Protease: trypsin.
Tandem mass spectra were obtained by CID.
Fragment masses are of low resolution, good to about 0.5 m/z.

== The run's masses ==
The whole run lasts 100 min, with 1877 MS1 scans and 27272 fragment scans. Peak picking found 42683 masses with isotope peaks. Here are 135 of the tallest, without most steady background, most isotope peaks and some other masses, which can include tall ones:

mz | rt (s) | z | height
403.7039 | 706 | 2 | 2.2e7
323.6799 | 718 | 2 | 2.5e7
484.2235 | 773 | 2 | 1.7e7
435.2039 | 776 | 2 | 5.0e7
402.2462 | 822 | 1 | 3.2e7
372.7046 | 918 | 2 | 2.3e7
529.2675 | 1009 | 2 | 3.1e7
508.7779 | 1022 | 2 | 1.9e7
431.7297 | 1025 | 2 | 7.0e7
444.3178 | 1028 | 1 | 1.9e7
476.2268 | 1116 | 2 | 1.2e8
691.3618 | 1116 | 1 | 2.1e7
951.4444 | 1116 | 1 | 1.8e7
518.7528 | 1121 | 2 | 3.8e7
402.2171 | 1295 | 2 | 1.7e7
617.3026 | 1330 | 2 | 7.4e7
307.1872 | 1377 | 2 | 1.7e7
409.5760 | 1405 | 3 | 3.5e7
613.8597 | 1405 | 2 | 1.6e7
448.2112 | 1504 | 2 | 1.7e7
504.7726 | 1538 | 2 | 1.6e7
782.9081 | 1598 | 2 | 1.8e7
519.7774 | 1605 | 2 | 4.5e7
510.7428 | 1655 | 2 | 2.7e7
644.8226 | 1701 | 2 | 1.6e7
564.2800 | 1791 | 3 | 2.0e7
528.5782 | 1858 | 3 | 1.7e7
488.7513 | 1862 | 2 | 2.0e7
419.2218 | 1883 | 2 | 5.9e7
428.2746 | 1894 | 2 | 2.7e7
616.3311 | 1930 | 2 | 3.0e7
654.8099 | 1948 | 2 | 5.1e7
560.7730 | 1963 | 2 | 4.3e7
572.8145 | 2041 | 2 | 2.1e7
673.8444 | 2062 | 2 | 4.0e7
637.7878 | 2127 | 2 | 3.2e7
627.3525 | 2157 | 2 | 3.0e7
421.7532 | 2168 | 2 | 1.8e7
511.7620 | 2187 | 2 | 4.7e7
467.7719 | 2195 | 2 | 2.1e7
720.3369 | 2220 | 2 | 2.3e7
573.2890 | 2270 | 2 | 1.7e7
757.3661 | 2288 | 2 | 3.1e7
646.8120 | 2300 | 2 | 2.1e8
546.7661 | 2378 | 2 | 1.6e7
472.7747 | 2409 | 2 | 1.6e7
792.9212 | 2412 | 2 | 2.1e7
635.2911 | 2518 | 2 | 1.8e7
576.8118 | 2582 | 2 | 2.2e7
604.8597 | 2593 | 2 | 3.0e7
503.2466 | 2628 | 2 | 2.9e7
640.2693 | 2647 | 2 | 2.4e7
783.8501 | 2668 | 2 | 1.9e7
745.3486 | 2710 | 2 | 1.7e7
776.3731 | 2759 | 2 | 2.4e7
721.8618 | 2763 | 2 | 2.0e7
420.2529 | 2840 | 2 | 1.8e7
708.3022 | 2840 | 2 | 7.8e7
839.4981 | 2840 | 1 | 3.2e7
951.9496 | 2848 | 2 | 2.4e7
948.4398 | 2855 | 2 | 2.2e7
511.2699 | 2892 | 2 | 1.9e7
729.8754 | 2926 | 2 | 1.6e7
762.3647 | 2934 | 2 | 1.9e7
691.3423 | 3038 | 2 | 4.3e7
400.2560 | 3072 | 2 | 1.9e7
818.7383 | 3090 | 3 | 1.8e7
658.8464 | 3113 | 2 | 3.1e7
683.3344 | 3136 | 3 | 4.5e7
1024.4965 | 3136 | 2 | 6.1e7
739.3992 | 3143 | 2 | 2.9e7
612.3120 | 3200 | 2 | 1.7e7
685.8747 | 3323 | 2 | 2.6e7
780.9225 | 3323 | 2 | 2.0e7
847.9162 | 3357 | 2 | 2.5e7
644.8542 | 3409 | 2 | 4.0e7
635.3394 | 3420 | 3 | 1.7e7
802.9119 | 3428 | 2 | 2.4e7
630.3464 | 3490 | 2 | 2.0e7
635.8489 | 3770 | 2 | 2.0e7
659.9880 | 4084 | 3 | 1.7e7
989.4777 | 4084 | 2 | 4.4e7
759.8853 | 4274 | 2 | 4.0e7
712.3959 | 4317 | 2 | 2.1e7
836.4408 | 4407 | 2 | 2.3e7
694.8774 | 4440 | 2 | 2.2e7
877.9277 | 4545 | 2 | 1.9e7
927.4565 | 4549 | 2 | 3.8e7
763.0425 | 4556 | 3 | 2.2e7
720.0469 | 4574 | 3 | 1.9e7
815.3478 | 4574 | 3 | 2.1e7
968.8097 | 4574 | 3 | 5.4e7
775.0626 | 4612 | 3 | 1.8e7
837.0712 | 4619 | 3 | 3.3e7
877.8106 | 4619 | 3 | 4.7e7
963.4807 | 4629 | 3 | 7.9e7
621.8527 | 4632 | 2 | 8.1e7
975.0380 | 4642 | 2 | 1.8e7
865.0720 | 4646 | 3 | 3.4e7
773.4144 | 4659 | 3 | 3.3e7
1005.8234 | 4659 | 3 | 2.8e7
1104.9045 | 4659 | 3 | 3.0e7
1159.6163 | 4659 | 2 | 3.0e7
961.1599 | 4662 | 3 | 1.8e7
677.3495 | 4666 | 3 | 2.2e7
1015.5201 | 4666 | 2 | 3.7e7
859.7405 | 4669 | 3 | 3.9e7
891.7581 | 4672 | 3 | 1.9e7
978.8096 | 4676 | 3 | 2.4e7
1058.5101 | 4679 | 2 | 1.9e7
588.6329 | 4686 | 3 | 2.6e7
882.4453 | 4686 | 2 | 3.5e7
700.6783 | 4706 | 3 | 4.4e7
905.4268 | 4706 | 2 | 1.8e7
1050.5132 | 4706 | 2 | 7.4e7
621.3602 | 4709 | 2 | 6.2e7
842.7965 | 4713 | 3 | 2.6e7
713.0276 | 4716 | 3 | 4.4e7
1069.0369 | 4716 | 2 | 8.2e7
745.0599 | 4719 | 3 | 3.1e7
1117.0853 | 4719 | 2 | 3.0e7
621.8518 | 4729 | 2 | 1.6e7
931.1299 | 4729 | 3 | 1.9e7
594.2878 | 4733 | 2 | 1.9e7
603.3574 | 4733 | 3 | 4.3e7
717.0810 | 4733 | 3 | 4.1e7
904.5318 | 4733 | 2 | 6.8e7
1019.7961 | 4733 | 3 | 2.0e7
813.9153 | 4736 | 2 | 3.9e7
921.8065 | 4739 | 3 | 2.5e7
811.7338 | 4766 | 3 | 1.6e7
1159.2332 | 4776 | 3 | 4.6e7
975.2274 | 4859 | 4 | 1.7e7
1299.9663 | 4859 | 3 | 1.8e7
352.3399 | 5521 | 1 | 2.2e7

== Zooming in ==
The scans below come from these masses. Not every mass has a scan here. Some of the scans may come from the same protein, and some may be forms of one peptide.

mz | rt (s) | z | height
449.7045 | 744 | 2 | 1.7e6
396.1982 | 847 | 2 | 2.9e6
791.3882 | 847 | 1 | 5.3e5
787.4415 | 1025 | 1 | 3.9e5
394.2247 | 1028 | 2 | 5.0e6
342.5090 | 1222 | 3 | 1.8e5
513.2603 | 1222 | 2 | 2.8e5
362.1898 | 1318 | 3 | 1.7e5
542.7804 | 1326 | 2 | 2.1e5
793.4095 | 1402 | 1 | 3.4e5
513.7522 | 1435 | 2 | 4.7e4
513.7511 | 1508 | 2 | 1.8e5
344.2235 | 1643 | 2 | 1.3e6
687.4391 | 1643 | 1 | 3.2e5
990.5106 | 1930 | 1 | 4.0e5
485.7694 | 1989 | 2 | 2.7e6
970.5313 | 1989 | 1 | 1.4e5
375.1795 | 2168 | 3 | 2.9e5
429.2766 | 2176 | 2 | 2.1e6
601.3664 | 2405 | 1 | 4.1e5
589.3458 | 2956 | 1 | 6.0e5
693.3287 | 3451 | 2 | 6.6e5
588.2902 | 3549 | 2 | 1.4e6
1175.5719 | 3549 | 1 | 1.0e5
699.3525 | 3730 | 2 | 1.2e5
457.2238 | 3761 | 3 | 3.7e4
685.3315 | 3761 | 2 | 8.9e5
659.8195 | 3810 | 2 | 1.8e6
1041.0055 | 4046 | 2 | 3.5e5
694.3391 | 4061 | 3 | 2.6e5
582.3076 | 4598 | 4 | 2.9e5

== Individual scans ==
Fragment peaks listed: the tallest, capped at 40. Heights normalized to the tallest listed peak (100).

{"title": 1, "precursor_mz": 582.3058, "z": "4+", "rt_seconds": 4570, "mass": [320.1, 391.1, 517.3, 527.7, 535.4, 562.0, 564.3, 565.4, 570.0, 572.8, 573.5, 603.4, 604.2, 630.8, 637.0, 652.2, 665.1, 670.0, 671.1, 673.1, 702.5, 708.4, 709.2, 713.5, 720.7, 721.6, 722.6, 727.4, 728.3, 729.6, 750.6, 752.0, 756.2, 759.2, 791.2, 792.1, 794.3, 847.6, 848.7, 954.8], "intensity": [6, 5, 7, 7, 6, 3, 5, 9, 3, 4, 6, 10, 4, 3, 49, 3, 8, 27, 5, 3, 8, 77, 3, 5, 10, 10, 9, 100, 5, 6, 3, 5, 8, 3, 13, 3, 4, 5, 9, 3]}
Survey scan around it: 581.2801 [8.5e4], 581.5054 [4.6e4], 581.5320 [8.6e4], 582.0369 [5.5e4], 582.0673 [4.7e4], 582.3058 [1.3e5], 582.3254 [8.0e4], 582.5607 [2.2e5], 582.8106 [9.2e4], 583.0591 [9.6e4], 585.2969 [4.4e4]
Candidate: FGDVTLLHN[Deamidated]GIIENYHELIK
Match probability: 0.55
Lower-ranked matches: FGDVTLLHNGIIEN[Deamidated]YHELIK, probability 0.35
The site of the modification is ambiguous.
Protein: Glutamine--fructose-6-phosphate aminotransferase [isomerizing] (SAMN02745229_01446, A0A1M5YFY5, Butyrivibrio fibrisolvens)
Fragment annotation (best match): 320.1: b3, 565.4: y14+++, 665.1: y11++, 670.0: y17+++, 708.4: y18+++, 727.4: y19+++ or b19+++, 791.2: y13++, 847.6: y14++

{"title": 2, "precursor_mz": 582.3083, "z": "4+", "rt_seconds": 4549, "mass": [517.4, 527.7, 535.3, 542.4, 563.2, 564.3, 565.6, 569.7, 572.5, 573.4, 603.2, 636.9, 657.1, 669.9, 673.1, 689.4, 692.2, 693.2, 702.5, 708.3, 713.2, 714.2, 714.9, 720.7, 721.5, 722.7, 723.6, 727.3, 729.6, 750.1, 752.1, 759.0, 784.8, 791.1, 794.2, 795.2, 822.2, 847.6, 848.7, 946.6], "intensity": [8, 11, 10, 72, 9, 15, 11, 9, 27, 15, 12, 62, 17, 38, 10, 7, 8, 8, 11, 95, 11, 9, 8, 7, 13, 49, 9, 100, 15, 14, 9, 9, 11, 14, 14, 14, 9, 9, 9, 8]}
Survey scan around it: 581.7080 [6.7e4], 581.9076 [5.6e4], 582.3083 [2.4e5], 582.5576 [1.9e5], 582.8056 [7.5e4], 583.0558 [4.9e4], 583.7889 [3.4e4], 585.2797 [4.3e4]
Candidate: FGDVTLLHN[Deamidated]GIIENYHELIK
Match probability: 0.20
Lower-ranked matches: FGDVTLLHNGIIEN[Deamidated]YHELIK, probability 0.15
The site of the modification is ambiguous.
Protein: Glutamine--fructose-6-phosphate aminotransferase [isomerizing] (SAMN02745229_01446, A0A1M5YFY5, Butyrivibrio fibrisolvens), if the peptide is right
Fragment annotation (best match): 669.9: y17+++, 708.3: y18+++, 722.7: y12++, 727.3: y19+++, 791.1: y13++, 847.6: y14++

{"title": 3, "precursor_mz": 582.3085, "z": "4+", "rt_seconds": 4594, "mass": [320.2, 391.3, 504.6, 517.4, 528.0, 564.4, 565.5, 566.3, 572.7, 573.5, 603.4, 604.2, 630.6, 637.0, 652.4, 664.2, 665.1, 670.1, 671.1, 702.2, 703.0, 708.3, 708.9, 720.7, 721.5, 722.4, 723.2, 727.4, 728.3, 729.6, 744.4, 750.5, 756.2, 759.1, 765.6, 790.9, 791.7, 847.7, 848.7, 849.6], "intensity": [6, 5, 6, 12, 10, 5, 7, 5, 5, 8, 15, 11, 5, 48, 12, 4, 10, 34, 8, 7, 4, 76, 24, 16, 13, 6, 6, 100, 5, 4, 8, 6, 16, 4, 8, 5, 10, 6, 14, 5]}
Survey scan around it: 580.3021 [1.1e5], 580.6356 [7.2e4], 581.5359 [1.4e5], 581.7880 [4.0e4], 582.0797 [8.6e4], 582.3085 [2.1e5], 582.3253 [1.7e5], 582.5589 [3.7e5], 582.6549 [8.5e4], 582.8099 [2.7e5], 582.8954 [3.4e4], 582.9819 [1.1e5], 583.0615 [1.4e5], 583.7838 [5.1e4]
Candidate: FGDVTLLHN[Deamidated]GIIENYHELIK
Match probability: 0.75
Lower-ranked matches: FGDVTLLHNGIIEN[Deamidated]YHELIK, probability 0.20
The site of the modification is ambiguous.
Protein: Glutamine--fructose-6-phosphate aminotransferase [isomerizing] (SAMN02745229_01446, A0A1M5YFY5, Butyrivibrio fibrisolvens)
Fragment annotation (best match): 528.0: y13+++ or b10++, 665.1: y11++, 670.1: y17+++, 708.3: y18+++, 727.4: y19+++ or b19+++, 790.9: y13++, 847.7: y14++

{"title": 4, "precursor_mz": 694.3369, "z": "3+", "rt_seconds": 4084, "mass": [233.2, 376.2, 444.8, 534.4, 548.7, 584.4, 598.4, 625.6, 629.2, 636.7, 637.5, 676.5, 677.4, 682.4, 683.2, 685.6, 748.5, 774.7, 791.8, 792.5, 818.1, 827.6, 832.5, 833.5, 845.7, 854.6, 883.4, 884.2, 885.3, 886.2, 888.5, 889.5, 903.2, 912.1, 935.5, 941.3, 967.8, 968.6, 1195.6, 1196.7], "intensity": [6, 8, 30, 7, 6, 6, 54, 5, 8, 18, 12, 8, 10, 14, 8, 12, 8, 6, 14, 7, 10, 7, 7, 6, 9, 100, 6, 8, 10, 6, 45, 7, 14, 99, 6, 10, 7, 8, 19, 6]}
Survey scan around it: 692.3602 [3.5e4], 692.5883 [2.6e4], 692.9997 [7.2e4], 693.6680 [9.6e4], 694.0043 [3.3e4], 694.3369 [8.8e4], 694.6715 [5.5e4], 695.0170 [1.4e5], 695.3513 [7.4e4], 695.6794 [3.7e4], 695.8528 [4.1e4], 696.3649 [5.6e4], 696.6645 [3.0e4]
Candidate: TVEPEYLTVDWDVSTAQK
Match probability: 0.90
Protein: Glutamine--fructose-6-phosphate aminotransferase [isomerizing] (SAMN02745229_01446, A0A1M5YFY5, Butyrivibrio fibrisolvens)
Fragment annotation: 534.4: y5, 625.6: y11++, 748.5: y7, 774.7: b13++, 818.1: b14++, 832.5: b7, 941.3: y16++

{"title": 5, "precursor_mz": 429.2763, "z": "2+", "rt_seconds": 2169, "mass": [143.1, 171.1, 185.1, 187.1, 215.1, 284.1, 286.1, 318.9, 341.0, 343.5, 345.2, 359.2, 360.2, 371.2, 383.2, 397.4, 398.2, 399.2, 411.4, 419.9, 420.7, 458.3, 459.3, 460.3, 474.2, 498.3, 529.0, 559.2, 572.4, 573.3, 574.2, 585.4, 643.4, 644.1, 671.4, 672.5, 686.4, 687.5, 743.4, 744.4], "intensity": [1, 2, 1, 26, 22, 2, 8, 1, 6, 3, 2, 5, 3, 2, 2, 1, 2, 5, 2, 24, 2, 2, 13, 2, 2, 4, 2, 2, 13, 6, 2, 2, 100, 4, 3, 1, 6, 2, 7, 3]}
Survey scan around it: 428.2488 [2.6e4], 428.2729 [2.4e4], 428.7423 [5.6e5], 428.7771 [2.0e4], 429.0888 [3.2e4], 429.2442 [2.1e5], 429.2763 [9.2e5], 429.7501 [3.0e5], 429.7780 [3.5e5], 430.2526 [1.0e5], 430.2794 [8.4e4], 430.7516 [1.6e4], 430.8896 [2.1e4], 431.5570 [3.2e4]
Candidate: TLAIVNVK
Match probability: 0.80
Protein: Glutamine--fructose-6-phosphate aminotransferase [isomerizing] (SAMN02745229_01446, A0A1M5YFY5, Butyrivibrio fibrisolvens), if the peptide is right
Fragment annotation: 187.1: a2, 215.1: b2, 286.1: b3, 360.2: y3, 371.2: a4, 399.2: b4, 459.3: y4, 460.3: y4 isotope, 498.3: b5, 572.4: y5, 573.3: y5 isotope, 643.4: y6

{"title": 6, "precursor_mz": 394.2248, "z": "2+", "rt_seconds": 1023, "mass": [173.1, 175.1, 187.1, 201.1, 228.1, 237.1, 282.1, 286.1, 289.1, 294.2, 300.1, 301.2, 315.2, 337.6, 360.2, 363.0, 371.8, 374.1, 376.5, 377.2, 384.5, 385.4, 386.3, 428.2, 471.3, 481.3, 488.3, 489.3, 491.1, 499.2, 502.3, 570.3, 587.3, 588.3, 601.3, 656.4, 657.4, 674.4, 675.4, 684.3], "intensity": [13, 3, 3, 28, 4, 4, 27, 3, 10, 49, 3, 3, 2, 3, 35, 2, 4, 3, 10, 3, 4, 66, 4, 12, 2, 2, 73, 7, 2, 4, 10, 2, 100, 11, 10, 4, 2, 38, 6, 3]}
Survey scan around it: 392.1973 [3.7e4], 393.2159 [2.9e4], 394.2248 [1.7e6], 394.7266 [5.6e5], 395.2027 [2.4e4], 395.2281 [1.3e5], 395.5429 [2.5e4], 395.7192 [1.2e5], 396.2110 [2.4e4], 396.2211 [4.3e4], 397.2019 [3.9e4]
Candidate: ISVQANR
Match probability: 0.99
Protein: Glutamine--fructose-6-phosphate aminotransferase [isomerizing] (SAMN02745229_01446, A0A1M5YFY5, Butyrivibrio fibrisolvens)
Fragment annotation: 173.1: a2, 175.1: y1, 201.1: b2, 282.1: b3-H2O, 289.1: y2, 294.2: y5++, 300.1: b3, 337.6: y6++, 360.2: y3, 385.4: prec-H2O++, 428.2: b4, 481.3: b5-H2O, 488.3: y4, 489.3: y4 isotope, 499.2: b5, 570.3: y5-NH3, 587.3: y5, 588.3: y5 isotope, 656.4: y6-H2O, 657.4: y6-H2O isotope, 674.4: y6, 675.4: y6 isotope

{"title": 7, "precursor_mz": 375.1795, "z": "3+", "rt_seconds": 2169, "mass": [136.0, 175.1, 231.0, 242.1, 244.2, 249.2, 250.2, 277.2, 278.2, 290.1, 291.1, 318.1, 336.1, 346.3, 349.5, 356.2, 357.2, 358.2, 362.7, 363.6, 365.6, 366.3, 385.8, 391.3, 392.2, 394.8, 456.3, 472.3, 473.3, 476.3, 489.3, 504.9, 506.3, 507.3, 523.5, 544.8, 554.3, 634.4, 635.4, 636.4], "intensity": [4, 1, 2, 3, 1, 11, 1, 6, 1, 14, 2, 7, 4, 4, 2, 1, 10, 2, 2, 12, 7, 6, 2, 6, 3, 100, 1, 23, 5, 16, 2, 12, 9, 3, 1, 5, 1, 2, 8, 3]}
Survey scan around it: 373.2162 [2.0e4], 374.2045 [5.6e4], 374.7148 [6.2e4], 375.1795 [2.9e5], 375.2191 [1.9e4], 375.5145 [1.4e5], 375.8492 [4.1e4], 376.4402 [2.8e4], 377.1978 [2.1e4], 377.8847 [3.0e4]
Candidate: DGYPHYMIK
Match probability: 0.99
Protein: Glutamine--fructose-6-phosphate aminotransferase [isomerizing] (SAMN02745229_01446, A0A1M5YFY5, Butyrivibrio fibrisolvens)
Fragment annotation: 136.0: imm. Y, 242.1: y2-H2O, 336.1: b3, 346.3: y5++, 391.3: y3, 394.8: y6++, 476.3: y7++, 504.9: y8++, 554.3: y4

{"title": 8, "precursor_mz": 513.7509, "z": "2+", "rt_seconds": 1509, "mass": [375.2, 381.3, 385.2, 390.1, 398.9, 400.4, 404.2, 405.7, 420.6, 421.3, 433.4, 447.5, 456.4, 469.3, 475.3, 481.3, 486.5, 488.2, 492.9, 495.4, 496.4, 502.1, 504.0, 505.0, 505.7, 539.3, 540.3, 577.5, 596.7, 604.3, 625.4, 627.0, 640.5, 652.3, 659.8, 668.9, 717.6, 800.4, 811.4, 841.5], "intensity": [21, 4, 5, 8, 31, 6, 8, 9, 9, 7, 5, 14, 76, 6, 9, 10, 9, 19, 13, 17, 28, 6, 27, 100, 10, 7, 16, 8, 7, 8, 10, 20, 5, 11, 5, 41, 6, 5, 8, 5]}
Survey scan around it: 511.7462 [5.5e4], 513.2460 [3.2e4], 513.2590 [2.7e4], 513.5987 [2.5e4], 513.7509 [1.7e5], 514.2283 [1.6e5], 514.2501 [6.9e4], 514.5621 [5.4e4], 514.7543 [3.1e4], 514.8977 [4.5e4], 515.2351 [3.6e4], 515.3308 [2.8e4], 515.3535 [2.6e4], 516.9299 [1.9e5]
Candidate: DN[Deamidated]GNHISIR
Match probability: 0.90
Lower-ranked matches: DNGN[Deamidated]HISIR, probability 0.05
The site of the modification is ambiguous.
Protein: Glutamine--fructose-6-phosphate aminotransferase [isomerizing] (SAMN02745229_01446, A0A1M5YFY5, Butyrivibrio fibrisolvens)
Fragment annotation (best match): 375.2: y3, 385.2: b4-NH3, 398.9: y7++, 456.4: y8++, 488.2: y4, 505.0: prec-H2O++, 539.3: b5, 625.4: y5, 652.3: b6

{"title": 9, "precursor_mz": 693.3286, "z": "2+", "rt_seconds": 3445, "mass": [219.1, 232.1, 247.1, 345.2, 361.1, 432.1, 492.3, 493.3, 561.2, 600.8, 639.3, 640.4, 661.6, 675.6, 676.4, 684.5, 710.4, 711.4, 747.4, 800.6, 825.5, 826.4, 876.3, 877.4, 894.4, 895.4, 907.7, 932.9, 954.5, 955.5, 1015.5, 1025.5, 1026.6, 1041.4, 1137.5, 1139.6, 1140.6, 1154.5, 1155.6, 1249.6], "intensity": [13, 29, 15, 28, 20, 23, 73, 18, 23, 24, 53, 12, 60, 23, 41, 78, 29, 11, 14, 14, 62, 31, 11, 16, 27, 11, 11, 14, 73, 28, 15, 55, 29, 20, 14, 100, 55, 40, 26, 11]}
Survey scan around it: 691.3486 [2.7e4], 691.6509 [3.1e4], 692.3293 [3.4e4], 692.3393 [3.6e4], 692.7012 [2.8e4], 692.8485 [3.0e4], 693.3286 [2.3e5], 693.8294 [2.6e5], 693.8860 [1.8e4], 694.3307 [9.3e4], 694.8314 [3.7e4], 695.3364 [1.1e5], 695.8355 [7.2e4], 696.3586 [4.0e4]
Candidate: M[Oxidation]VNAEDAFFIGR
Match probability: 0.99
Protein: Glutamine--fructose-6-phosphate aminotransferase [isomerizing] (SAMN02745229_01446, A0A1M5YFY5, Butyrivibrio fibrisolvens)
Fragment annotation: 219.1: a2, 232.1: y2, 247.1: b2, 345.2: y3, 361.1: b3, 432.1: b4, 492.3: y4, 493.3: y4 isotope, 561.2: b5, 639.3: y5, 640.4: y5 isotope, 676.4: b6, 684.5: prec-H2O++, 710.4: y6, 711.4: y6 isotope, 825.5: y7, 826.4: y7 isotope, 876.3: b8-H2O, 877.4: b8-NH3, 894.4: b8, 895.4: b8 isotope, 954.5: y8, 955.5: y8 isotope, 1025.5: y9, 1026.6: y9 isotope, 1041.4: b9, 1137.5: b10-NH3, 1139.6: y10, 1140.6: y10 isotope, 1154.5: b10, 1155.6: b10 isotope

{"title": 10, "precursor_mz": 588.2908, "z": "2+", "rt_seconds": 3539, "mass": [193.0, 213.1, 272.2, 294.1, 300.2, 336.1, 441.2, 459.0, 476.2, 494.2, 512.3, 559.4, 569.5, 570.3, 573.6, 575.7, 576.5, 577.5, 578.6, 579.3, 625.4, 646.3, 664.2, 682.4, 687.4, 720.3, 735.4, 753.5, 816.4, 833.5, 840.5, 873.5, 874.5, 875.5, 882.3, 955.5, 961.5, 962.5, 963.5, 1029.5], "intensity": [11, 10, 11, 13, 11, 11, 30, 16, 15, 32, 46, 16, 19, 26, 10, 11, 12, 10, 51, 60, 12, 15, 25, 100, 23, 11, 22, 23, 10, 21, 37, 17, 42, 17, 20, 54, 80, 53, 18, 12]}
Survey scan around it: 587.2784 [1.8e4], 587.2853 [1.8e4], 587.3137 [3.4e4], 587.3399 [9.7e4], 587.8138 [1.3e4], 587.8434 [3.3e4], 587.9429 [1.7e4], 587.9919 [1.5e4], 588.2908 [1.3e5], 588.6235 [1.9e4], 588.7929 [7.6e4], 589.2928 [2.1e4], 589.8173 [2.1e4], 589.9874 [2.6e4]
Candidate: GYDSAGIAFFK
Match probability: 0.99
Protein: Glutamine--fructose-6-phosphate aminotransferase [isomerizing] (SAMN02745229_01446, A0A1M5YFY5, Butyrivibrio fibrisolvens)
Fragment annotation: 193.0: a2, 294.1: y2, 336.1: b3, 441.2: y3, 476.2: b5-H2O, 494.2: b5, 512.3: y4, 579.3: prec-H2O++, 625.4: y5, 646.3: b7-H2O, 664.2: b7, 682.4: y6, 735.4: b8, 753.5: y7, 840.5: y8, 882.3: b9, 955.5: y9, 1029.5: b10

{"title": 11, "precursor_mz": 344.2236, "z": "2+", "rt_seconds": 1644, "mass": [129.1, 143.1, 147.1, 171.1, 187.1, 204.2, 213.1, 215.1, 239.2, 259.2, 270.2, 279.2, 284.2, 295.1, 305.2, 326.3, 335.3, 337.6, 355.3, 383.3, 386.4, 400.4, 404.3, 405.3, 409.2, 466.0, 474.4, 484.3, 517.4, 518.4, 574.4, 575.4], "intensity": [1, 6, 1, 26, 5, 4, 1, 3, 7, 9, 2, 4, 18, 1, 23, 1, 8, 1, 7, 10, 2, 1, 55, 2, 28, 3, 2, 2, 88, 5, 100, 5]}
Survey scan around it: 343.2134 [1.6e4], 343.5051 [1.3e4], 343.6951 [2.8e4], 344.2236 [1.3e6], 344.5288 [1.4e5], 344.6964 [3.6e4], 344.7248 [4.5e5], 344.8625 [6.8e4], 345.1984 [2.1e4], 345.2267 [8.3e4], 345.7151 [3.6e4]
Candidate: LGLVTGK
Match probability: 0.98
Protein: Glutamine--fructose-6-phosphate aminotransferase [isomerizing] (SAMN02745229_01446, A0A1M5YFY5, Butyrivibrio fibrisolvens)
Fragment annotation: 143.1: a2, 147.1: y1, 171.1: b2, 187.1: y2-NH3, 204.2: y2, 259.2: y5++, 284.2: b3, 305.2: y3, 335.3: prec-H2O++, 355.3: a4, 383.3: b4, 404.3: y4, 405.3: y4 isotope, 484.3: b5, 517.4: y5, 518.4: y5 isotope, 574.4: y6, 575.4: y6 isotope

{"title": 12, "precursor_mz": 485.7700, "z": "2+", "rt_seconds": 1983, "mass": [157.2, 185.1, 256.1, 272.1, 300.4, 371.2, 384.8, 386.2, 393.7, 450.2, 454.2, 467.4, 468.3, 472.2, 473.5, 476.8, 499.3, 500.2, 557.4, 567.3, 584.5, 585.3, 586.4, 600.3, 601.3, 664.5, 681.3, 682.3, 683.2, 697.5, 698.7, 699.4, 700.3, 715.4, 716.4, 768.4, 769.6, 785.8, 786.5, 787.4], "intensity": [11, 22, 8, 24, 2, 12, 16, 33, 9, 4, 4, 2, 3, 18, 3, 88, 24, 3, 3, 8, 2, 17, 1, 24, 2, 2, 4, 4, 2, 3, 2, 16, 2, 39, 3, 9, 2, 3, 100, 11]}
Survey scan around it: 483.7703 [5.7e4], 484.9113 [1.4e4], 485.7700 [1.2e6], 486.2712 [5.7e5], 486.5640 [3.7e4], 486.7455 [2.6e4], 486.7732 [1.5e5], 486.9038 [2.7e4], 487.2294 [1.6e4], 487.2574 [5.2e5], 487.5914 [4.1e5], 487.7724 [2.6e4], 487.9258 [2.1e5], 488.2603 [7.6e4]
Candidate: ALADTINPR
Match probability: 0.99
Protein: Glutamine--fructose-6-phosphate aminotransferase [isomerizing] (SAMN02745229_01446, A0A1M5YFY5, Butyrivibrio fibrisolvens)
Fragment annotation: 157.2: a2, 185.1: b2, 256.1: b3, 272.1: y2, 371.2: b4, 384.8: y7-H2O++, 386.2: y3, 393.7: y7++, 450.2: y8++, 454.2: b5-H2O, 472.2: b5, 476.8: prec-H2O++, 499.3: y4, 500.2: y4 isotope, 557.4: a6, 567.3: b6-H2O, 585.3: b6, 586.4: b6 isotope, 600.3: y5, 601.3: y5 isotope, 681.3: b7-H2O, 697.5: y6-H2O, 699.4: b7, 700.3: b7 isotope, 715.4: y6, 716.4: y6 isotope, 768.4: y7-H2O or a8, 786.5: y7, 787.4: y7 isotope

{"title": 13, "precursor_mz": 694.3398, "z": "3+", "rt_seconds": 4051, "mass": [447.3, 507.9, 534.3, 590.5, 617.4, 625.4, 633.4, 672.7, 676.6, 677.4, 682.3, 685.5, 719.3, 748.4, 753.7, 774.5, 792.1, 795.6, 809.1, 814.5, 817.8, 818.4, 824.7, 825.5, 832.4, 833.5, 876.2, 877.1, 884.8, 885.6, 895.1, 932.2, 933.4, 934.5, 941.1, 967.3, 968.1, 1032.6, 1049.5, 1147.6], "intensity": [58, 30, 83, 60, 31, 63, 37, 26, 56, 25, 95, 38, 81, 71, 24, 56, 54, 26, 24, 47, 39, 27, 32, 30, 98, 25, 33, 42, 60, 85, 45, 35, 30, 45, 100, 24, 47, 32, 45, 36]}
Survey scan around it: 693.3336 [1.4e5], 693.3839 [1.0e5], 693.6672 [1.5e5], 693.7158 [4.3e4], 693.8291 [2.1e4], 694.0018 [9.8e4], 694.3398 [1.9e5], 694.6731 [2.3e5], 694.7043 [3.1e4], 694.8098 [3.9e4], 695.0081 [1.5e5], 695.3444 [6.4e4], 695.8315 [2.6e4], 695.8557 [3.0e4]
The same precursor as scan 4. Shared peaks include scan 4's b7, b13++, b14++, y5, y7, y11++ and y16++.
Candidate: TVEPEYLTVDWDVSTAQK
Match probability: 0.99
Protein: Glutamine--fructose-6-phosphate aminotransferase [isomerizing] (SAMN02745229_01446, A0A1M5YFY5, Butyrivibrio fibrisolvens)
Fragment annotation: 447.3: y4, 507.9: b9-H2O++, 534.3: y5, 625.4: y11++, 633.4: y6, 682.3: y12++, 719.3: b6, 748.4: y7, 774.5: b13++, 809.1: b14-H2O++, 817.8: b14++, 832.4: b7, 833.5: b7 isotope, 895.1: b16-H2O++, 934.5: y8, 941.1: y16++, 968.1: b17++, 1032.6: b9, 1049.5: y9, 1147.6: b10

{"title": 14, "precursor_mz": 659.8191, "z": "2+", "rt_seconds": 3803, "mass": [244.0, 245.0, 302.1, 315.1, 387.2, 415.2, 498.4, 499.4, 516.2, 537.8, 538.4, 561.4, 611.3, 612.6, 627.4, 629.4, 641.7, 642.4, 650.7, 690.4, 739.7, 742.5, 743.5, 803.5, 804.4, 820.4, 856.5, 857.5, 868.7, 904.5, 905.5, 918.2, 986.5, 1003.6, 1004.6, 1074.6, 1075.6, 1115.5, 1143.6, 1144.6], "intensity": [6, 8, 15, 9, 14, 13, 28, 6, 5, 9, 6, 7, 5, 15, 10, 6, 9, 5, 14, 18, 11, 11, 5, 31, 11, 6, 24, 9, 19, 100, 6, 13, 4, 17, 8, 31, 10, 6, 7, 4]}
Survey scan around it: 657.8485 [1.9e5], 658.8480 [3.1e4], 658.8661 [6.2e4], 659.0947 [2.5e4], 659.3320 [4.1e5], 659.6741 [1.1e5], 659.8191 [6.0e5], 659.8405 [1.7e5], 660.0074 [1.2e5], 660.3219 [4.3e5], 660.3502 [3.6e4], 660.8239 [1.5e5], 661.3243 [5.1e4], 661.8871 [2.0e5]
Candidate: DEGITLEDLEGK
Match probability: 0.99
Protein: Glutamine--fructose-6-phosphate aminotransferase [isomerizing] (SAMN02745229_01446, A0A1M5YFY5, Butyrivibrio fibrisolvens)
Fragment annotation: 245.0: b2, 302.1: b3, 315.1: y3-H2O, 387.2: a4, 415.2: b4, 498.4: b5-H2O, 499.4: b5-H2O isotope, 516.2: b5, 537.8: y10++, 561.4: y5, 611.3: b6-H2O, 629.4: b6, 650.7: prec-H2O++, 690.4: y6, 803.5: y7, 804.4: y7 isotope, 904.5: y8, 905.5: y8 isotope, 986.5: b9, 1074.6: y10, 1075.6: y10 isotope, 1115.5: b10

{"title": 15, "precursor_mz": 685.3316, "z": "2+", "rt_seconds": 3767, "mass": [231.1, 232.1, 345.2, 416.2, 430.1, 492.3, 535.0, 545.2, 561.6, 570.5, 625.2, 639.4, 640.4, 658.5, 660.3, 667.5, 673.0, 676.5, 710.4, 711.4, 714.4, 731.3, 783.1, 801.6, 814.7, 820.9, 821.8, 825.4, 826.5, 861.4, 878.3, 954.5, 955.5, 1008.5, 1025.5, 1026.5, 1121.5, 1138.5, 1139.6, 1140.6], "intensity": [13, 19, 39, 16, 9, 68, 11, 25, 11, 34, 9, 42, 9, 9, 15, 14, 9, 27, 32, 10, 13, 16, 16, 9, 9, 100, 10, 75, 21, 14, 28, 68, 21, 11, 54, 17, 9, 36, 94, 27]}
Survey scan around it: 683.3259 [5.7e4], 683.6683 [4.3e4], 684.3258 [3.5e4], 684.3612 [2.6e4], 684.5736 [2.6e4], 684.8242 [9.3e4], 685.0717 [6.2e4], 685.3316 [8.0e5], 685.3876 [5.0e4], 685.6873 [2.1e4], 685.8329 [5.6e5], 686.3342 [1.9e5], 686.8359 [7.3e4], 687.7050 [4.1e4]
Against scan 9, this peptide measures about 15.99 Da lighter. Shared peaks include scan 9's y2, y4, y5, y6, y7, y8 and y10. Moved by the same mass: that scan's b2 to 231.1, b4 to 416.2, b5 to 545.2, b6 to 660.3, b8 to 878.3.
Candidate: MVNAEDAFFIGR
Match probability: 0.99
Protein: Glutamine--fructose-6-phosphate aminotransferase [isomerizing] (SAMN02745229_01446, A0A1M5YFY5, Butyrivibrio fibrisolvens)
Fragment annotation: 231.1: b2, 232.1: y2, 345.2: y3 or b3, 416.2: b4, 492.3: y4, 545.2: b5, 570.5: y10++, 639.4: y5, 640.4: y5 isotope, 660.3: b6, 676.5: prec-H2O++, 710.4: y6, 711.4: y6 isotope, 714.4: b7-NH3, 731.3: b7, 825.4: y7, 826.5: y7 isotope, 861.4: b8-NH3, 878.3: b8, 954.5: y8, 955.5: y8 isotope, 1008.5: y9-NH3, 1025.5: y9 or b9, 1121.5: b10-NH3 or y10-H2O, 1138.5: b10, 1139.6: y10, 1140.6: y10 isotope

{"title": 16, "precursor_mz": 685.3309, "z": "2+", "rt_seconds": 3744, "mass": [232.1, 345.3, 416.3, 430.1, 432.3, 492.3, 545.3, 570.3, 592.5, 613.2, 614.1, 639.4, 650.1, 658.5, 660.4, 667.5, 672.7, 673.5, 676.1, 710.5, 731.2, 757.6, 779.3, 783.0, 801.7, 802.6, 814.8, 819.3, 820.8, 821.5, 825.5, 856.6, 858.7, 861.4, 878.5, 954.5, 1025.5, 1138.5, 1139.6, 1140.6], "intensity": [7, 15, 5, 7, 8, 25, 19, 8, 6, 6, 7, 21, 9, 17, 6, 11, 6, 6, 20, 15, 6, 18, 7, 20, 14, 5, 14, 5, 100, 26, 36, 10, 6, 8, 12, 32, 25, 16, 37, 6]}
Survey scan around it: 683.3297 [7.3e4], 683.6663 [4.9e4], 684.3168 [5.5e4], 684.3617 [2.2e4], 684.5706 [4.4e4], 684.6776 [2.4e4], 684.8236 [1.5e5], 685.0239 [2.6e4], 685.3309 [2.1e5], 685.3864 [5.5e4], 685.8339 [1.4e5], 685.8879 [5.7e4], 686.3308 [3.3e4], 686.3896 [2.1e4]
Same precursor as scan 15 and at about the same time. Shared peaks include scan 15's y2, y4, y5, y6, y7, y8, y10 and y10++.
Candidate: MVNAEDAFFIGR
Match probability: 0.99
Protein: Glutamine--fructose-6-phosphate aminotransferase [isomerizing] (SAMN02745229_01446, A0A1M5YFY5, Butyrivibrio fibrisolvens)
Fragment annotation: 232.1: y2, 345.3: b3 or y3, 416.3: b4, 492.3: y4, 545.3: b5, 570.3: y10++, 639.4: y5, 660.4: b6, 710.5: y6, 825.5: y7, 861.4: b8-NH3, 878.5: b8, 954.5: y8, 1025.5: b9 or y9, 1138.5: b10, 1139.6: y10, 1140.6: y10 isotope

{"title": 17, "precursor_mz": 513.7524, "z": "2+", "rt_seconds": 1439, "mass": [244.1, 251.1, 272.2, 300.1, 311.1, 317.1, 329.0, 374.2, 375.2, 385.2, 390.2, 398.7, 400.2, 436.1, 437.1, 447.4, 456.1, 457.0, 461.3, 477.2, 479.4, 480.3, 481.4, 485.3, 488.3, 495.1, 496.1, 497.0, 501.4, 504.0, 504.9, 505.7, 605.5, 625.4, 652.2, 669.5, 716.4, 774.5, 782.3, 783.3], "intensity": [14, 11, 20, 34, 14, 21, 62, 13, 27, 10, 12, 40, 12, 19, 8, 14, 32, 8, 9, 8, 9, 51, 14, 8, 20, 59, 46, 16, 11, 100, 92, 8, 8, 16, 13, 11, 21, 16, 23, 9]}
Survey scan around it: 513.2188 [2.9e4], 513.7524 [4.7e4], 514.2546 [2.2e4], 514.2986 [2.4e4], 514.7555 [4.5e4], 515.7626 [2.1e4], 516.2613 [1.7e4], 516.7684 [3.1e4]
Same precursor as scan 8. Recurring here: scan 8's b6, y3, y4, y5, y7++ and y8++.
Candidate: DN[Deamidated]GNHISIR
Match probability: 0.98
Protein: Glutamine--fructose-6-phosphate aminotransferase [isomerizing] (SAMN02745229_01446, A0A1M5YFY5, Butyrivibrio fibrisolvens)
Fragment annotation: 375.2: y3, 398.7: y7++, 456.1: y8++, 488.3: y4, 625.4: y5, 652.2: b6

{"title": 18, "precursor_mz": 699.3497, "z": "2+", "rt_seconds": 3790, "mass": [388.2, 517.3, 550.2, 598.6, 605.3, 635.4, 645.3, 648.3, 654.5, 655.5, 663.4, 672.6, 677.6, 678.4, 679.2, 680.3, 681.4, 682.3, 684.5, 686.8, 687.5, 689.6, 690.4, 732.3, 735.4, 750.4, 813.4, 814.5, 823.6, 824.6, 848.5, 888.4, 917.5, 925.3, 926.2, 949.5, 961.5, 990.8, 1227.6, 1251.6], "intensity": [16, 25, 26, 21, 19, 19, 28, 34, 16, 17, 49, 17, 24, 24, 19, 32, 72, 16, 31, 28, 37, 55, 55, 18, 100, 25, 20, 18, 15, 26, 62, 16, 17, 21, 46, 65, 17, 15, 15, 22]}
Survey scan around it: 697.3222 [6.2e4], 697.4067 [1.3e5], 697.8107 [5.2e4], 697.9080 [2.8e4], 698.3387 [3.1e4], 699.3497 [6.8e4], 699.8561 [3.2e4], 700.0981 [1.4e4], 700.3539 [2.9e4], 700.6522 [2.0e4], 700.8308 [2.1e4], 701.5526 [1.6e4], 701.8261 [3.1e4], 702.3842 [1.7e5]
Candidate: GLDYTLSMEGALK
Match probability: 0.99
Protein: Glutamine--fructose-6-phosphate aminotransferase [isomerizing] (SAMN02745229_01446, A0A1M5YFY5, Butyrivibrio fibrisolvens)
Fragment annotation: 388.2: y4, 517.3: y5, 550.2: b5, 605.3: y11-H2O++, 645.3: b6-H2O, 648.3: y6, 663.4: b6, 690.4: prec-H2O++, 732.3: b7-H2O, 735.4: y7, 750.4: b7, 848.5: y8, 949.5: y9, 1227.6: y11, 1251.6: b12

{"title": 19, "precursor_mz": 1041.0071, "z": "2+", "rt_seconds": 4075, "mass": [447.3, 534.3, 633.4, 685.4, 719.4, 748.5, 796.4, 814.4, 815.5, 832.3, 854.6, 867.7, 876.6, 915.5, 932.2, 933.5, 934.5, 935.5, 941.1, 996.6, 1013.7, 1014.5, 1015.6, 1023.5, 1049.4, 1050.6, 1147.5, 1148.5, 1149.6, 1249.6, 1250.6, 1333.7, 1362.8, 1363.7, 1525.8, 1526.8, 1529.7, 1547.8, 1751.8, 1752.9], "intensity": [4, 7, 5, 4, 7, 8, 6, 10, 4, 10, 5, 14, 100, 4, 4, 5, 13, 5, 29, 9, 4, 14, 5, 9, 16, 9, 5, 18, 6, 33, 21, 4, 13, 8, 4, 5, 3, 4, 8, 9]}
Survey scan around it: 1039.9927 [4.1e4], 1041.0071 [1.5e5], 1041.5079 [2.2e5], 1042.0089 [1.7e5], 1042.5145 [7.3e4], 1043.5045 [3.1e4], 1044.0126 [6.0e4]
The same neutral mass as scan 13, in a different charge state and at about the same time. Recurring here: that scan's b10, y4, y5, y6, y7, y8, y9 and y16++.
Candidate: TVEPEYLTVDWDVSTAQK
Match probability: 0.99
Protein: Glutamine--fructose-6-phosphate aminotransferase [isomerizing] (SAMN02745229_01446, A0A1M5YFY5, Butyrivibrio fibrisolvens)
Fragment annotation: 447.3: y4, 534.3: y5, 633.4: y6, 719.4: b6, 748.5: y7, 814.4: b7-H2O, 815.5: b7-H2O isotope, 832.3: b7, 867.7: y15-H2O++, 876.6: y15++, 915.5: b8-H2O, 933.5: b8, 934.5: y8, 935.5: y8 isotope, 941.1: y16++, 1014.5: b9-H2O, 1015.6: b9-H2O isotope, 1049.4: y9, 1050.6: y9 isotope, 1147.5: b10, 1148.5: y10, 1149.6: y10 isotope, 1249.6: y11, 1250.6: y11 isotope, 1333.7: b11, 1362.8: y12, 1363.7: y12 isotope, 1525.8: y13, 1526.8: y13 isotope, 1529.7: b13-H2O, 1547.8: b13, 1751.8: y15, 1752.9: y15 isotope

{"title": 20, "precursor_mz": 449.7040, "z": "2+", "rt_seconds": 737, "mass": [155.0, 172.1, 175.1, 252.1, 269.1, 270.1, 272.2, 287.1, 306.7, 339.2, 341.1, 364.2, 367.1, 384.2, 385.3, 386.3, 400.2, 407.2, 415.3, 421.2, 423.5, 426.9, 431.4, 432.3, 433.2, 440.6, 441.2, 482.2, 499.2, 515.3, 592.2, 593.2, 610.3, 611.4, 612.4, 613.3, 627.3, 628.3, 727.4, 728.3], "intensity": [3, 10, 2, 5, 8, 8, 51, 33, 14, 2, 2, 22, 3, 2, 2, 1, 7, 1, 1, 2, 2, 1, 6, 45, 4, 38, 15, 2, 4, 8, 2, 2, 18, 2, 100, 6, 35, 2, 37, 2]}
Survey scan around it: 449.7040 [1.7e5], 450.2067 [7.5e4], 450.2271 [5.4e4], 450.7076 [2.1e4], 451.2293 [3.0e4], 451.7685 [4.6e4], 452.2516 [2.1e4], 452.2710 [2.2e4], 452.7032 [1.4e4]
Candidate: GNDPDQPR
Match probability: 0.99
Protein: Glutamine--fructose-6-phosphate aminotransferase [isomerizing] (SAMN02745229_01446, A0A1M5YFY5, Butyrivibrio fibrisolvens)
Fragment annotation: 155.0: b2-NH3, 172.1: b2, 269.1: b3-H2O, 270.1: b3-NH3, 272.2: y2, 287.1: b3, 306.7: y5++, 364.2: y6++, 367.1: b4-NH3, 384.2: b4, 400.2: y3, 421.2: y7++, 440.6: prec-H2O++, 499.2: b5, 515.3: y4, 610.3: b6-NH3, 611.4: b6-NH3 isotope, 612.4: y5, 613.3: y5 isotope, 627.3: b6, 628.3: b6 isotope, 727.4: y6, 728.3: y6 isotope

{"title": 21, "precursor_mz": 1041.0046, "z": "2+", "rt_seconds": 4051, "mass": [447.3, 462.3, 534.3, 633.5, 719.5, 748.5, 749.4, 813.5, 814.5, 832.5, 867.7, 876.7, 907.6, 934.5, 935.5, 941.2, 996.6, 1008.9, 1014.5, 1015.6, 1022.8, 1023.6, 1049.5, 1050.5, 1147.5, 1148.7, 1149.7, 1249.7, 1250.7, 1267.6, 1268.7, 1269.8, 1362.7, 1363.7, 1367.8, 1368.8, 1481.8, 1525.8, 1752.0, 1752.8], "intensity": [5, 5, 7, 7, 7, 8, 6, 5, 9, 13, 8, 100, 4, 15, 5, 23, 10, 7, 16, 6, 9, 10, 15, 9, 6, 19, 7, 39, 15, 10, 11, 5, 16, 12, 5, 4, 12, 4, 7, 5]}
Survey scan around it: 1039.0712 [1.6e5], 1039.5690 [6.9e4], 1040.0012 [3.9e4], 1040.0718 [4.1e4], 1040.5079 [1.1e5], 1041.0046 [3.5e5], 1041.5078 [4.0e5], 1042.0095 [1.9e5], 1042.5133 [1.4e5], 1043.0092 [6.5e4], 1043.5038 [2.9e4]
Same neutral mass as scan 13, in a different charge state and at about the same time. The peaks in common include that scan's b10, y4, y5, y6, y7, y8, y9 and y16++.
Candidate: TVEPEYLTVDWDVSTAQK
Match probability: 0.99
Protein: Glutamine--fructose-6-phosphate aminotransferase [isomerizing] (SAMN02745229_01446, A0A1M5YFY5, Butyrivibrio fibrisolvens)
Fragment annotation: 447.3: y4, 534.3: y5, 633.5: y6, 719.5: b6, 748.5: y7, 814.5: b7-H2O, 832.5: b7, 867.7: y15-H2O++, 876.7: y15++, 934.5: y8, 935.5: y8 isotope, 941.2: y16++, 1014.5: b9-H2O, 1049.5: y9, 1050.5: y9 isotope, 1147.5: b10, 1148.7: y10, 1149.7: y10 isotope, 1249.7: y11, 1250.7: y11 isotope, 1362.7: y12, 1363.7: y12 isotope, 1525.8: y13, 1752.0: y15, 1752.8: y15 isotope

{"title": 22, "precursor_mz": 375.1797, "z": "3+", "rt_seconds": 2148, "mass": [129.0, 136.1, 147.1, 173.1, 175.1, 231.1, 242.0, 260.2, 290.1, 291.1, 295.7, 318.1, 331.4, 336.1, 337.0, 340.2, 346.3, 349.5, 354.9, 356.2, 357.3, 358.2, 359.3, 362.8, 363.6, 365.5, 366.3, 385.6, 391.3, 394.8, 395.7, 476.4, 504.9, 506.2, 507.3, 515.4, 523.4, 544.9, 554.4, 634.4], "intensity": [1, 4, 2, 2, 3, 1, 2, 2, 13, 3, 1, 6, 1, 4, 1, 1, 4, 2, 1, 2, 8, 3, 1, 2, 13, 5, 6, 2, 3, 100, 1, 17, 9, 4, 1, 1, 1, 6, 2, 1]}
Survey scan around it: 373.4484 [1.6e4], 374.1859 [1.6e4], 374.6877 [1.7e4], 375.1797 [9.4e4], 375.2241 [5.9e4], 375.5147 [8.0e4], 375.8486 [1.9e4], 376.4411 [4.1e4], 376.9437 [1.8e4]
The same precursor as scan 7 and at about the same time. Shared peaks include that scan's b3, y3, y5++, y6++, y7++ and y8++.
Candidate: DGYPHYMIK
Match probability: 0.99
Protein: Glutamine--fructose-6-phosphate aminotransferase [isomerizing] (SAMN02745229_01446, A0A1M5YFY5, Butyrivibrio fibrisolvens)
Fragment annotation: 136.1: imm. Y, 336.1: b3, 346.3: y5++, 391.3: y3, 394.8: y6++, 476.4: y7++, 504.9: y8++

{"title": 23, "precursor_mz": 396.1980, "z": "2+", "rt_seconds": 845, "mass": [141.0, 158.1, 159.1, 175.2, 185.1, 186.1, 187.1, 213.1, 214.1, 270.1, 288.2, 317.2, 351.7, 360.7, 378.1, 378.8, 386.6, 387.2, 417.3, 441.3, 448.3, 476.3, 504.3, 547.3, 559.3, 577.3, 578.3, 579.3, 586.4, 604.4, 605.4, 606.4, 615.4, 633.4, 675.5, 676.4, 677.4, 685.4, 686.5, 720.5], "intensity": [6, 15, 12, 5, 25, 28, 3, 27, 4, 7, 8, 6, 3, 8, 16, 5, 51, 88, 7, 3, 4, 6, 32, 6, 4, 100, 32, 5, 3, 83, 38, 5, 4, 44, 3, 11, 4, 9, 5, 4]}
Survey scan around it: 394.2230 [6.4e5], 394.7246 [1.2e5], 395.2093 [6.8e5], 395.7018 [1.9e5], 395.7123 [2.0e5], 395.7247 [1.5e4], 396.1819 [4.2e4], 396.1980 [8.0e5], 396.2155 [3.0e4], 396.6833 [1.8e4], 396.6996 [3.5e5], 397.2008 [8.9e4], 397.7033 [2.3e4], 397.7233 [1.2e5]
Candidate: ASESEIR
Match probability: 0.90
Protein: Glutamine--fructose-6-phosphate aminotransferase [isomerizing] (SAMN02745229_01446, A0A1M5YFY5, Butyrivibrio fibrisolvens)
Fragment annotation: 141.0: b2-H2O, 158.1: y1-NH3, 159.1: b2, 175.2: y1, 270.1: b3-H2O, 288.2: b3 or y2, 317.2: y5++, 360.7: y6++, 387.2: prec-H2O++, 417.3: y3, 476.3: a5, 504.3: y4, 615.4: y5-H2O, 633.4: y5, 720.5: y6

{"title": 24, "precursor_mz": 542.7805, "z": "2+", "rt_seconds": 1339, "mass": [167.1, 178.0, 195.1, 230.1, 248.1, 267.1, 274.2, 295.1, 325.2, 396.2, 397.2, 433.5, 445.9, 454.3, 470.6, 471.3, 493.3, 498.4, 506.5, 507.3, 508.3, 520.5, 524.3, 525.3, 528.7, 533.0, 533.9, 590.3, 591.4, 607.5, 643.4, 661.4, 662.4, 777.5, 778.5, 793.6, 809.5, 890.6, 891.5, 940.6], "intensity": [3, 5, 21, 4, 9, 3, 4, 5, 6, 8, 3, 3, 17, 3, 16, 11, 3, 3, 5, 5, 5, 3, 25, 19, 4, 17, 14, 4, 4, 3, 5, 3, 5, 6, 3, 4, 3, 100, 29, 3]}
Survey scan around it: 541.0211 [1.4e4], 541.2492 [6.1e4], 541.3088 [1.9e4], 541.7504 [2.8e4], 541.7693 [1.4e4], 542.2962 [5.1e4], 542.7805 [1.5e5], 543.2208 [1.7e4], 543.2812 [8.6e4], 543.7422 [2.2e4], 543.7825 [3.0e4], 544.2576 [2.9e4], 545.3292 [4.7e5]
Candidate: GHPGEVYAVR
Match probability: 0.98
Protein: Glutamine--fructose-6-phosphate aminotransferase [isomerizing] (SAMN02745229_01446, A0A1M5YFY5, Butyrivibrio fibrisolvens)
Fragment annotation: 167.1: a2, 195.1: b2, 445.9: y8++, 508.3: y4, 590.3: y5-NH3, 607.5: y5, 890.6: y8, 891.5: y8 isotope

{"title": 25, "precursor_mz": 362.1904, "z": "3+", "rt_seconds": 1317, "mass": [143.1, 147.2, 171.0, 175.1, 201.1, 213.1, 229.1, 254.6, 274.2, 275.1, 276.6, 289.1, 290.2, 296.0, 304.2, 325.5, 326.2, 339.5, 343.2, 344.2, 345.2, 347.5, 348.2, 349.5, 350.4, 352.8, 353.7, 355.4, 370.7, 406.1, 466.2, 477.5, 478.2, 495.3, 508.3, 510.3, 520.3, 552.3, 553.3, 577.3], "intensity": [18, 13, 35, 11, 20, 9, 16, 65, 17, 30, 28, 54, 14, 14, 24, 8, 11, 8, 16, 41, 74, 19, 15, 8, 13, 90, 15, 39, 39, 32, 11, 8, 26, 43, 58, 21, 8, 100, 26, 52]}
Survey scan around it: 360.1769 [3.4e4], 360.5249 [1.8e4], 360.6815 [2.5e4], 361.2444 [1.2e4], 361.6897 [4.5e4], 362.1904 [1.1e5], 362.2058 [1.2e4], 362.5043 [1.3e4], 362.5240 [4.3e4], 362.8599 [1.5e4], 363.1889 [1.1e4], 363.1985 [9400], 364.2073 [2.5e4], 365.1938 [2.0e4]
Candidate: GHPGEVYAVR
Match probability: 0.99
Protein: Glutamine--fructose-6-phosphate aminotransferase [isomerizing] (SAMN02745229_01446, A0A1M5YFY5, Butyrivibrio fibrisolvens)
Fragment annotation: 175.1: y1, 254.6: y4++, 274.2: y2, 289.1: b6++, 304.2: y5++, 345.2: y3, 370.7: b7++, 406.1: b8++, 478.2: b5, 508.3: y4, 577.3: b6

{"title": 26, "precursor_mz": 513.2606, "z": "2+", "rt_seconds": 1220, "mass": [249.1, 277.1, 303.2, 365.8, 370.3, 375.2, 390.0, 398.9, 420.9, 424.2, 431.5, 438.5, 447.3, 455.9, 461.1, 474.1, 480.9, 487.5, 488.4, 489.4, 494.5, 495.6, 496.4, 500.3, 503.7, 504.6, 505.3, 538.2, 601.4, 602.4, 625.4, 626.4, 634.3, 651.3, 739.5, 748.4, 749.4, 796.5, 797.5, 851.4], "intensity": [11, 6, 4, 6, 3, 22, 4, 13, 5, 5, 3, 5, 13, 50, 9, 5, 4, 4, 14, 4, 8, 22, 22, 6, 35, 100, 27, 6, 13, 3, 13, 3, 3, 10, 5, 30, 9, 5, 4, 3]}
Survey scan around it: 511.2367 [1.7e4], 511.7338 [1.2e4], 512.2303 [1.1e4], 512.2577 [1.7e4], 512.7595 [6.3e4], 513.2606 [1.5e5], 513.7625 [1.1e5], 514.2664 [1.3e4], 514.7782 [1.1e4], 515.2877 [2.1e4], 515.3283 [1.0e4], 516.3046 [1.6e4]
Relative to scan 8, the neutral mass is about 0.98 Da lighter. The peaks in common include that scan's y3, y4, y5, y7++ and y8++.
Candidate: DNGNHISIR
Match probability: 0.98
Protein: Glutamine--fructose-6-phosphate aminotransferase [isomerizing] (SAMN02745229_01446, A0A1M5YFY5, Butyrivibrio fibrisolvens)
Fragment annotation: 375.2: y3, 398.9: y7++, 455.9: y8++, 488.4: y4, 489.4: y4 isotope, 504.6: prec-H2O++, 538.2: b5, 625.4: y5, 626.4: y5 isotope, 634.3: b6-NH3, 651.3: b6, 739.5: y6, 796.5: y7, 851.4: b8

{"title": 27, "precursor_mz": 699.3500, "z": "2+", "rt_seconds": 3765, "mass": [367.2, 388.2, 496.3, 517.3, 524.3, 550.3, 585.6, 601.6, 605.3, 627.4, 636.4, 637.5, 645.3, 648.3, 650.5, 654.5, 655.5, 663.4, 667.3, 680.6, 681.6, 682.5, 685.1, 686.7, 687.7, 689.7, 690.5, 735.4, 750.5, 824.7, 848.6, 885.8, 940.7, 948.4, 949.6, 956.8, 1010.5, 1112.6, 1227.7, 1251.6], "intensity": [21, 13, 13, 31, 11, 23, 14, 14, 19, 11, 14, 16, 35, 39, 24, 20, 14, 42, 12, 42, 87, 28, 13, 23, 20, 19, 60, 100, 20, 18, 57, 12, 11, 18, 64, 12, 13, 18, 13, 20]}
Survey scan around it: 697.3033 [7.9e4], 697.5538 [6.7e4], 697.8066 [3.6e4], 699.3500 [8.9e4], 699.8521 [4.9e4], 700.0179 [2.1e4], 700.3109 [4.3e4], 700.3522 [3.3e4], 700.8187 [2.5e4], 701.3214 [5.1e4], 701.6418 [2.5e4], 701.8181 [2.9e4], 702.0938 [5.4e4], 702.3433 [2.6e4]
The same precursor as scan 18 and at about the same time. Recurring here: scan 18's b12, y4, y5, y6, y7, y8, y9 and y11.
Candidate: GLDYTLSMEGALK
Match probability: 0.99
Protein: Glutamine--fructose-6-phosphate aminotransferase [isomerizing] (SAMN02745229_01446, A0A1M5YFY5, Butyrivibrio fibrisolvens)
Fragment annotation: 388.2: y4, 517.3: y5, 550.3: b5, 645.3: b6-H2O, 648.3: y6, 663.4: b6, 690.5: prec-H2O++, 735.4: y7, 750.5: b7, 848.6: y8, 949.6: y9, 1010.5: b9, 1112.6: y10, 1227.7: y11, 1251.6: b12

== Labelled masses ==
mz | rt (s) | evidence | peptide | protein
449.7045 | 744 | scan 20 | GNDPDQPR | Glutamine--fructose-6-phosphate aminotransferase [isomerizing] (A0A1M5YFY5)
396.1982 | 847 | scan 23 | ASESEIR | Glutamine--fructose-6-phosphate aminotransferase [isomerizing] (A0A1M5YFY5)
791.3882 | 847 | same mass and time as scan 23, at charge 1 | ASESEIR | Glutamine--fructose-6-phosphate aminotransferase [isomerizing] (A0A1M5YFY5)
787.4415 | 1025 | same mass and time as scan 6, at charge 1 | ISVQANR | Glutamine--fructose-6-phosphate aminotransferase [isomerizing] (A0A1M5YFY5)
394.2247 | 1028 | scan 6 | ISVQANR | Glutamine--fructose-6-phosphate aminotransferase [isomerizing] (A0A1M5YFY5)
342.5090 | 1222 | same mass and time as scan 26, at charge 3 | DNGNHISIR | Glutamine--fructose-6-phosphate aminotransferase [isomerizing] (A0A1M5YFY5)
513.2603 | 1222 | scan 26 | DNGNHISIR | Glutamine--fructose-6-phosphate aminotransferase [isomerizing] (A0A1M5YFY5)
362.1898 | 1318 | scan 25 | GHPGEVYAVR | Glutamine--fructose-6-phosphate aminotransferase [isomerizing] (A0A1M5YFY5)
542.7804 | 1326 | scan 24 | GHPGEVYAVR | Glutamine--fructose-6-phosphate aminotransferase [isomerizing] (A0A1M5YFY5)
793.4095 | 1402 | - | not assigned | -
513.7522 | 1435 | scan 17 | DN[Deamidated]GNHISIR | Glutamine--fructose-6-phosphate aminotransferase [isomerizing] (A0A1M5YFY5)
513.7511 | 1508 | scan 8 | DN[Deamidated]GNHISIR (site uncertain) | Glutamine--fructose-6-phosphate aminotransferase [isomerizing] (A0A1M5YFY5)
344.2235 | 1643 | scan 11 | LGLVTGK | Glutamine--fructose-6-phosphate aminotransferase [isomerizing] (A0A1M5YFY5)
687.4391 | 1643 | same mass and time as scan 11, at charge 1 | LGLVTGK | Glutamine--fructose-6-phosphate aminotransferase [isomerizing] (A0A1M5YFY5)
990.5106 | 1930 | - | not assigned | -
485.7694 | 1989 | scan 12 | ALADTINPR | Glutamine--fructose-6-phosphate aminotransferase [isomerizing] (A0A1M5YFY5)
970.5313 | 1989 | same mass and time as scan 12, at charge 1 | ALADTINPR | Glutamine--fructose-6-phosphate aminotransferase [isomerizing] (A0A1M5YFY5)
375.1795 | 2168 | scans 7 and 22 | DGYPHYMIK | Glutamine--fructose-6-phosphate aminotransferase [isomerizing] (A0A1M5YFY5)
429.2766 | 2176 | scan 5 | TLAIVNVK (uncertain) | Glutamine--fructose-6-phosphate aminotransferase [isomerizing] (A0A1M5YFY5), if the peptide is right
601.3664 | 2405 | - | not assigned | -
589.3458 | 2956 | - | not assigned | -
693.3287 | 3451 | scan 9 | M[Oxidation]VNAEDAFFIGR | Glutamine--fructose-6-phosphate aminotransferase [isomerizing] (A0A1M5YFY5)
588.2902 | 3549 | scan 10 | GYDSAGIAFFK | Glutamine--fructose-6-phosphate aminotransferase [isomerizing] (A0A1M5YFY5)
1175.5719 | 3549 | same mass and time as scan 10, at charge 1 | GYDSAGIAFFK | Glutamine--fructose-6-phosphate aminotransferase [isomerizing] (A0A1M5YFY5)
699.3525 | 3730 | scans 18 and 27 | GLDYTLSMEGALK | Glutamine--fructose-6-phosphate aminotransferase [isomerizing] (A0A1M5YFY5)
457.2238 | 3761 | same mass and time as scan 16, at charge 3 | MVNAEDAFFIGR | Glutamine--fructose-6-phosphate aminotransferase [isomerizing] (A0A1M5YFY5)
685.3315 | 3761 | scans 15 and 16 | MVNAEDAFFIGR | Glutamine--fructose-6-phosphate aminotransferase [isomerizing] (A0A1M5YFY5)
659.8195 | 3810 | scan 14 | DEGITLEDLEGK | Glutamine--fructose-6-phosphate aminotransferase [isomerizing] (A0A1M5YFY5)
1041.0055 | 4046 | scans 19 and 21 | TVEPEYLTVDWDVSTAQK | Glutamine--fructose-6-phosphate aminotransferase [isomerizing] (A0A1M5YFY5)
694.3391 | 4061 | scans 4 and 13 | TVEPEYLTVDWDVSTAQK | Glutamine--fructose-6-phosphate aminotransferase [isomerizing] (A0A1M5YFY5)
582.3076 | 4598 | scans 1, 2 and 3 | FGDVTLLHN[Deamidated]GIIENYHELIK (site uncertain) | Glutamine--fructose-6-phosphate aminotransferase [isomerizing] (A0A1M5YFY5)

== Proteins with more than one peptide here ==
- Scans 1, 3, 4, 6, 7, 8, 9, 10, 11, 12, 13, 14, 15, 16, 17, 18, 19, 20, 21, 22, 23, 24, 25, 26 and 27: 14 peptides of Glutamine--fructose-6-phosphate aminotransferase [isomerizing] (SAMN02745229_01446, A0A1M5YFY5, Butyrivibrio fibrisolvens). These scans cover residues 28-47, 91-110, 162-171, 215-253, 261-269, 416-429, 452-483 and 590-597 of its 606 residues. Scans 2 and 5 may belong here too.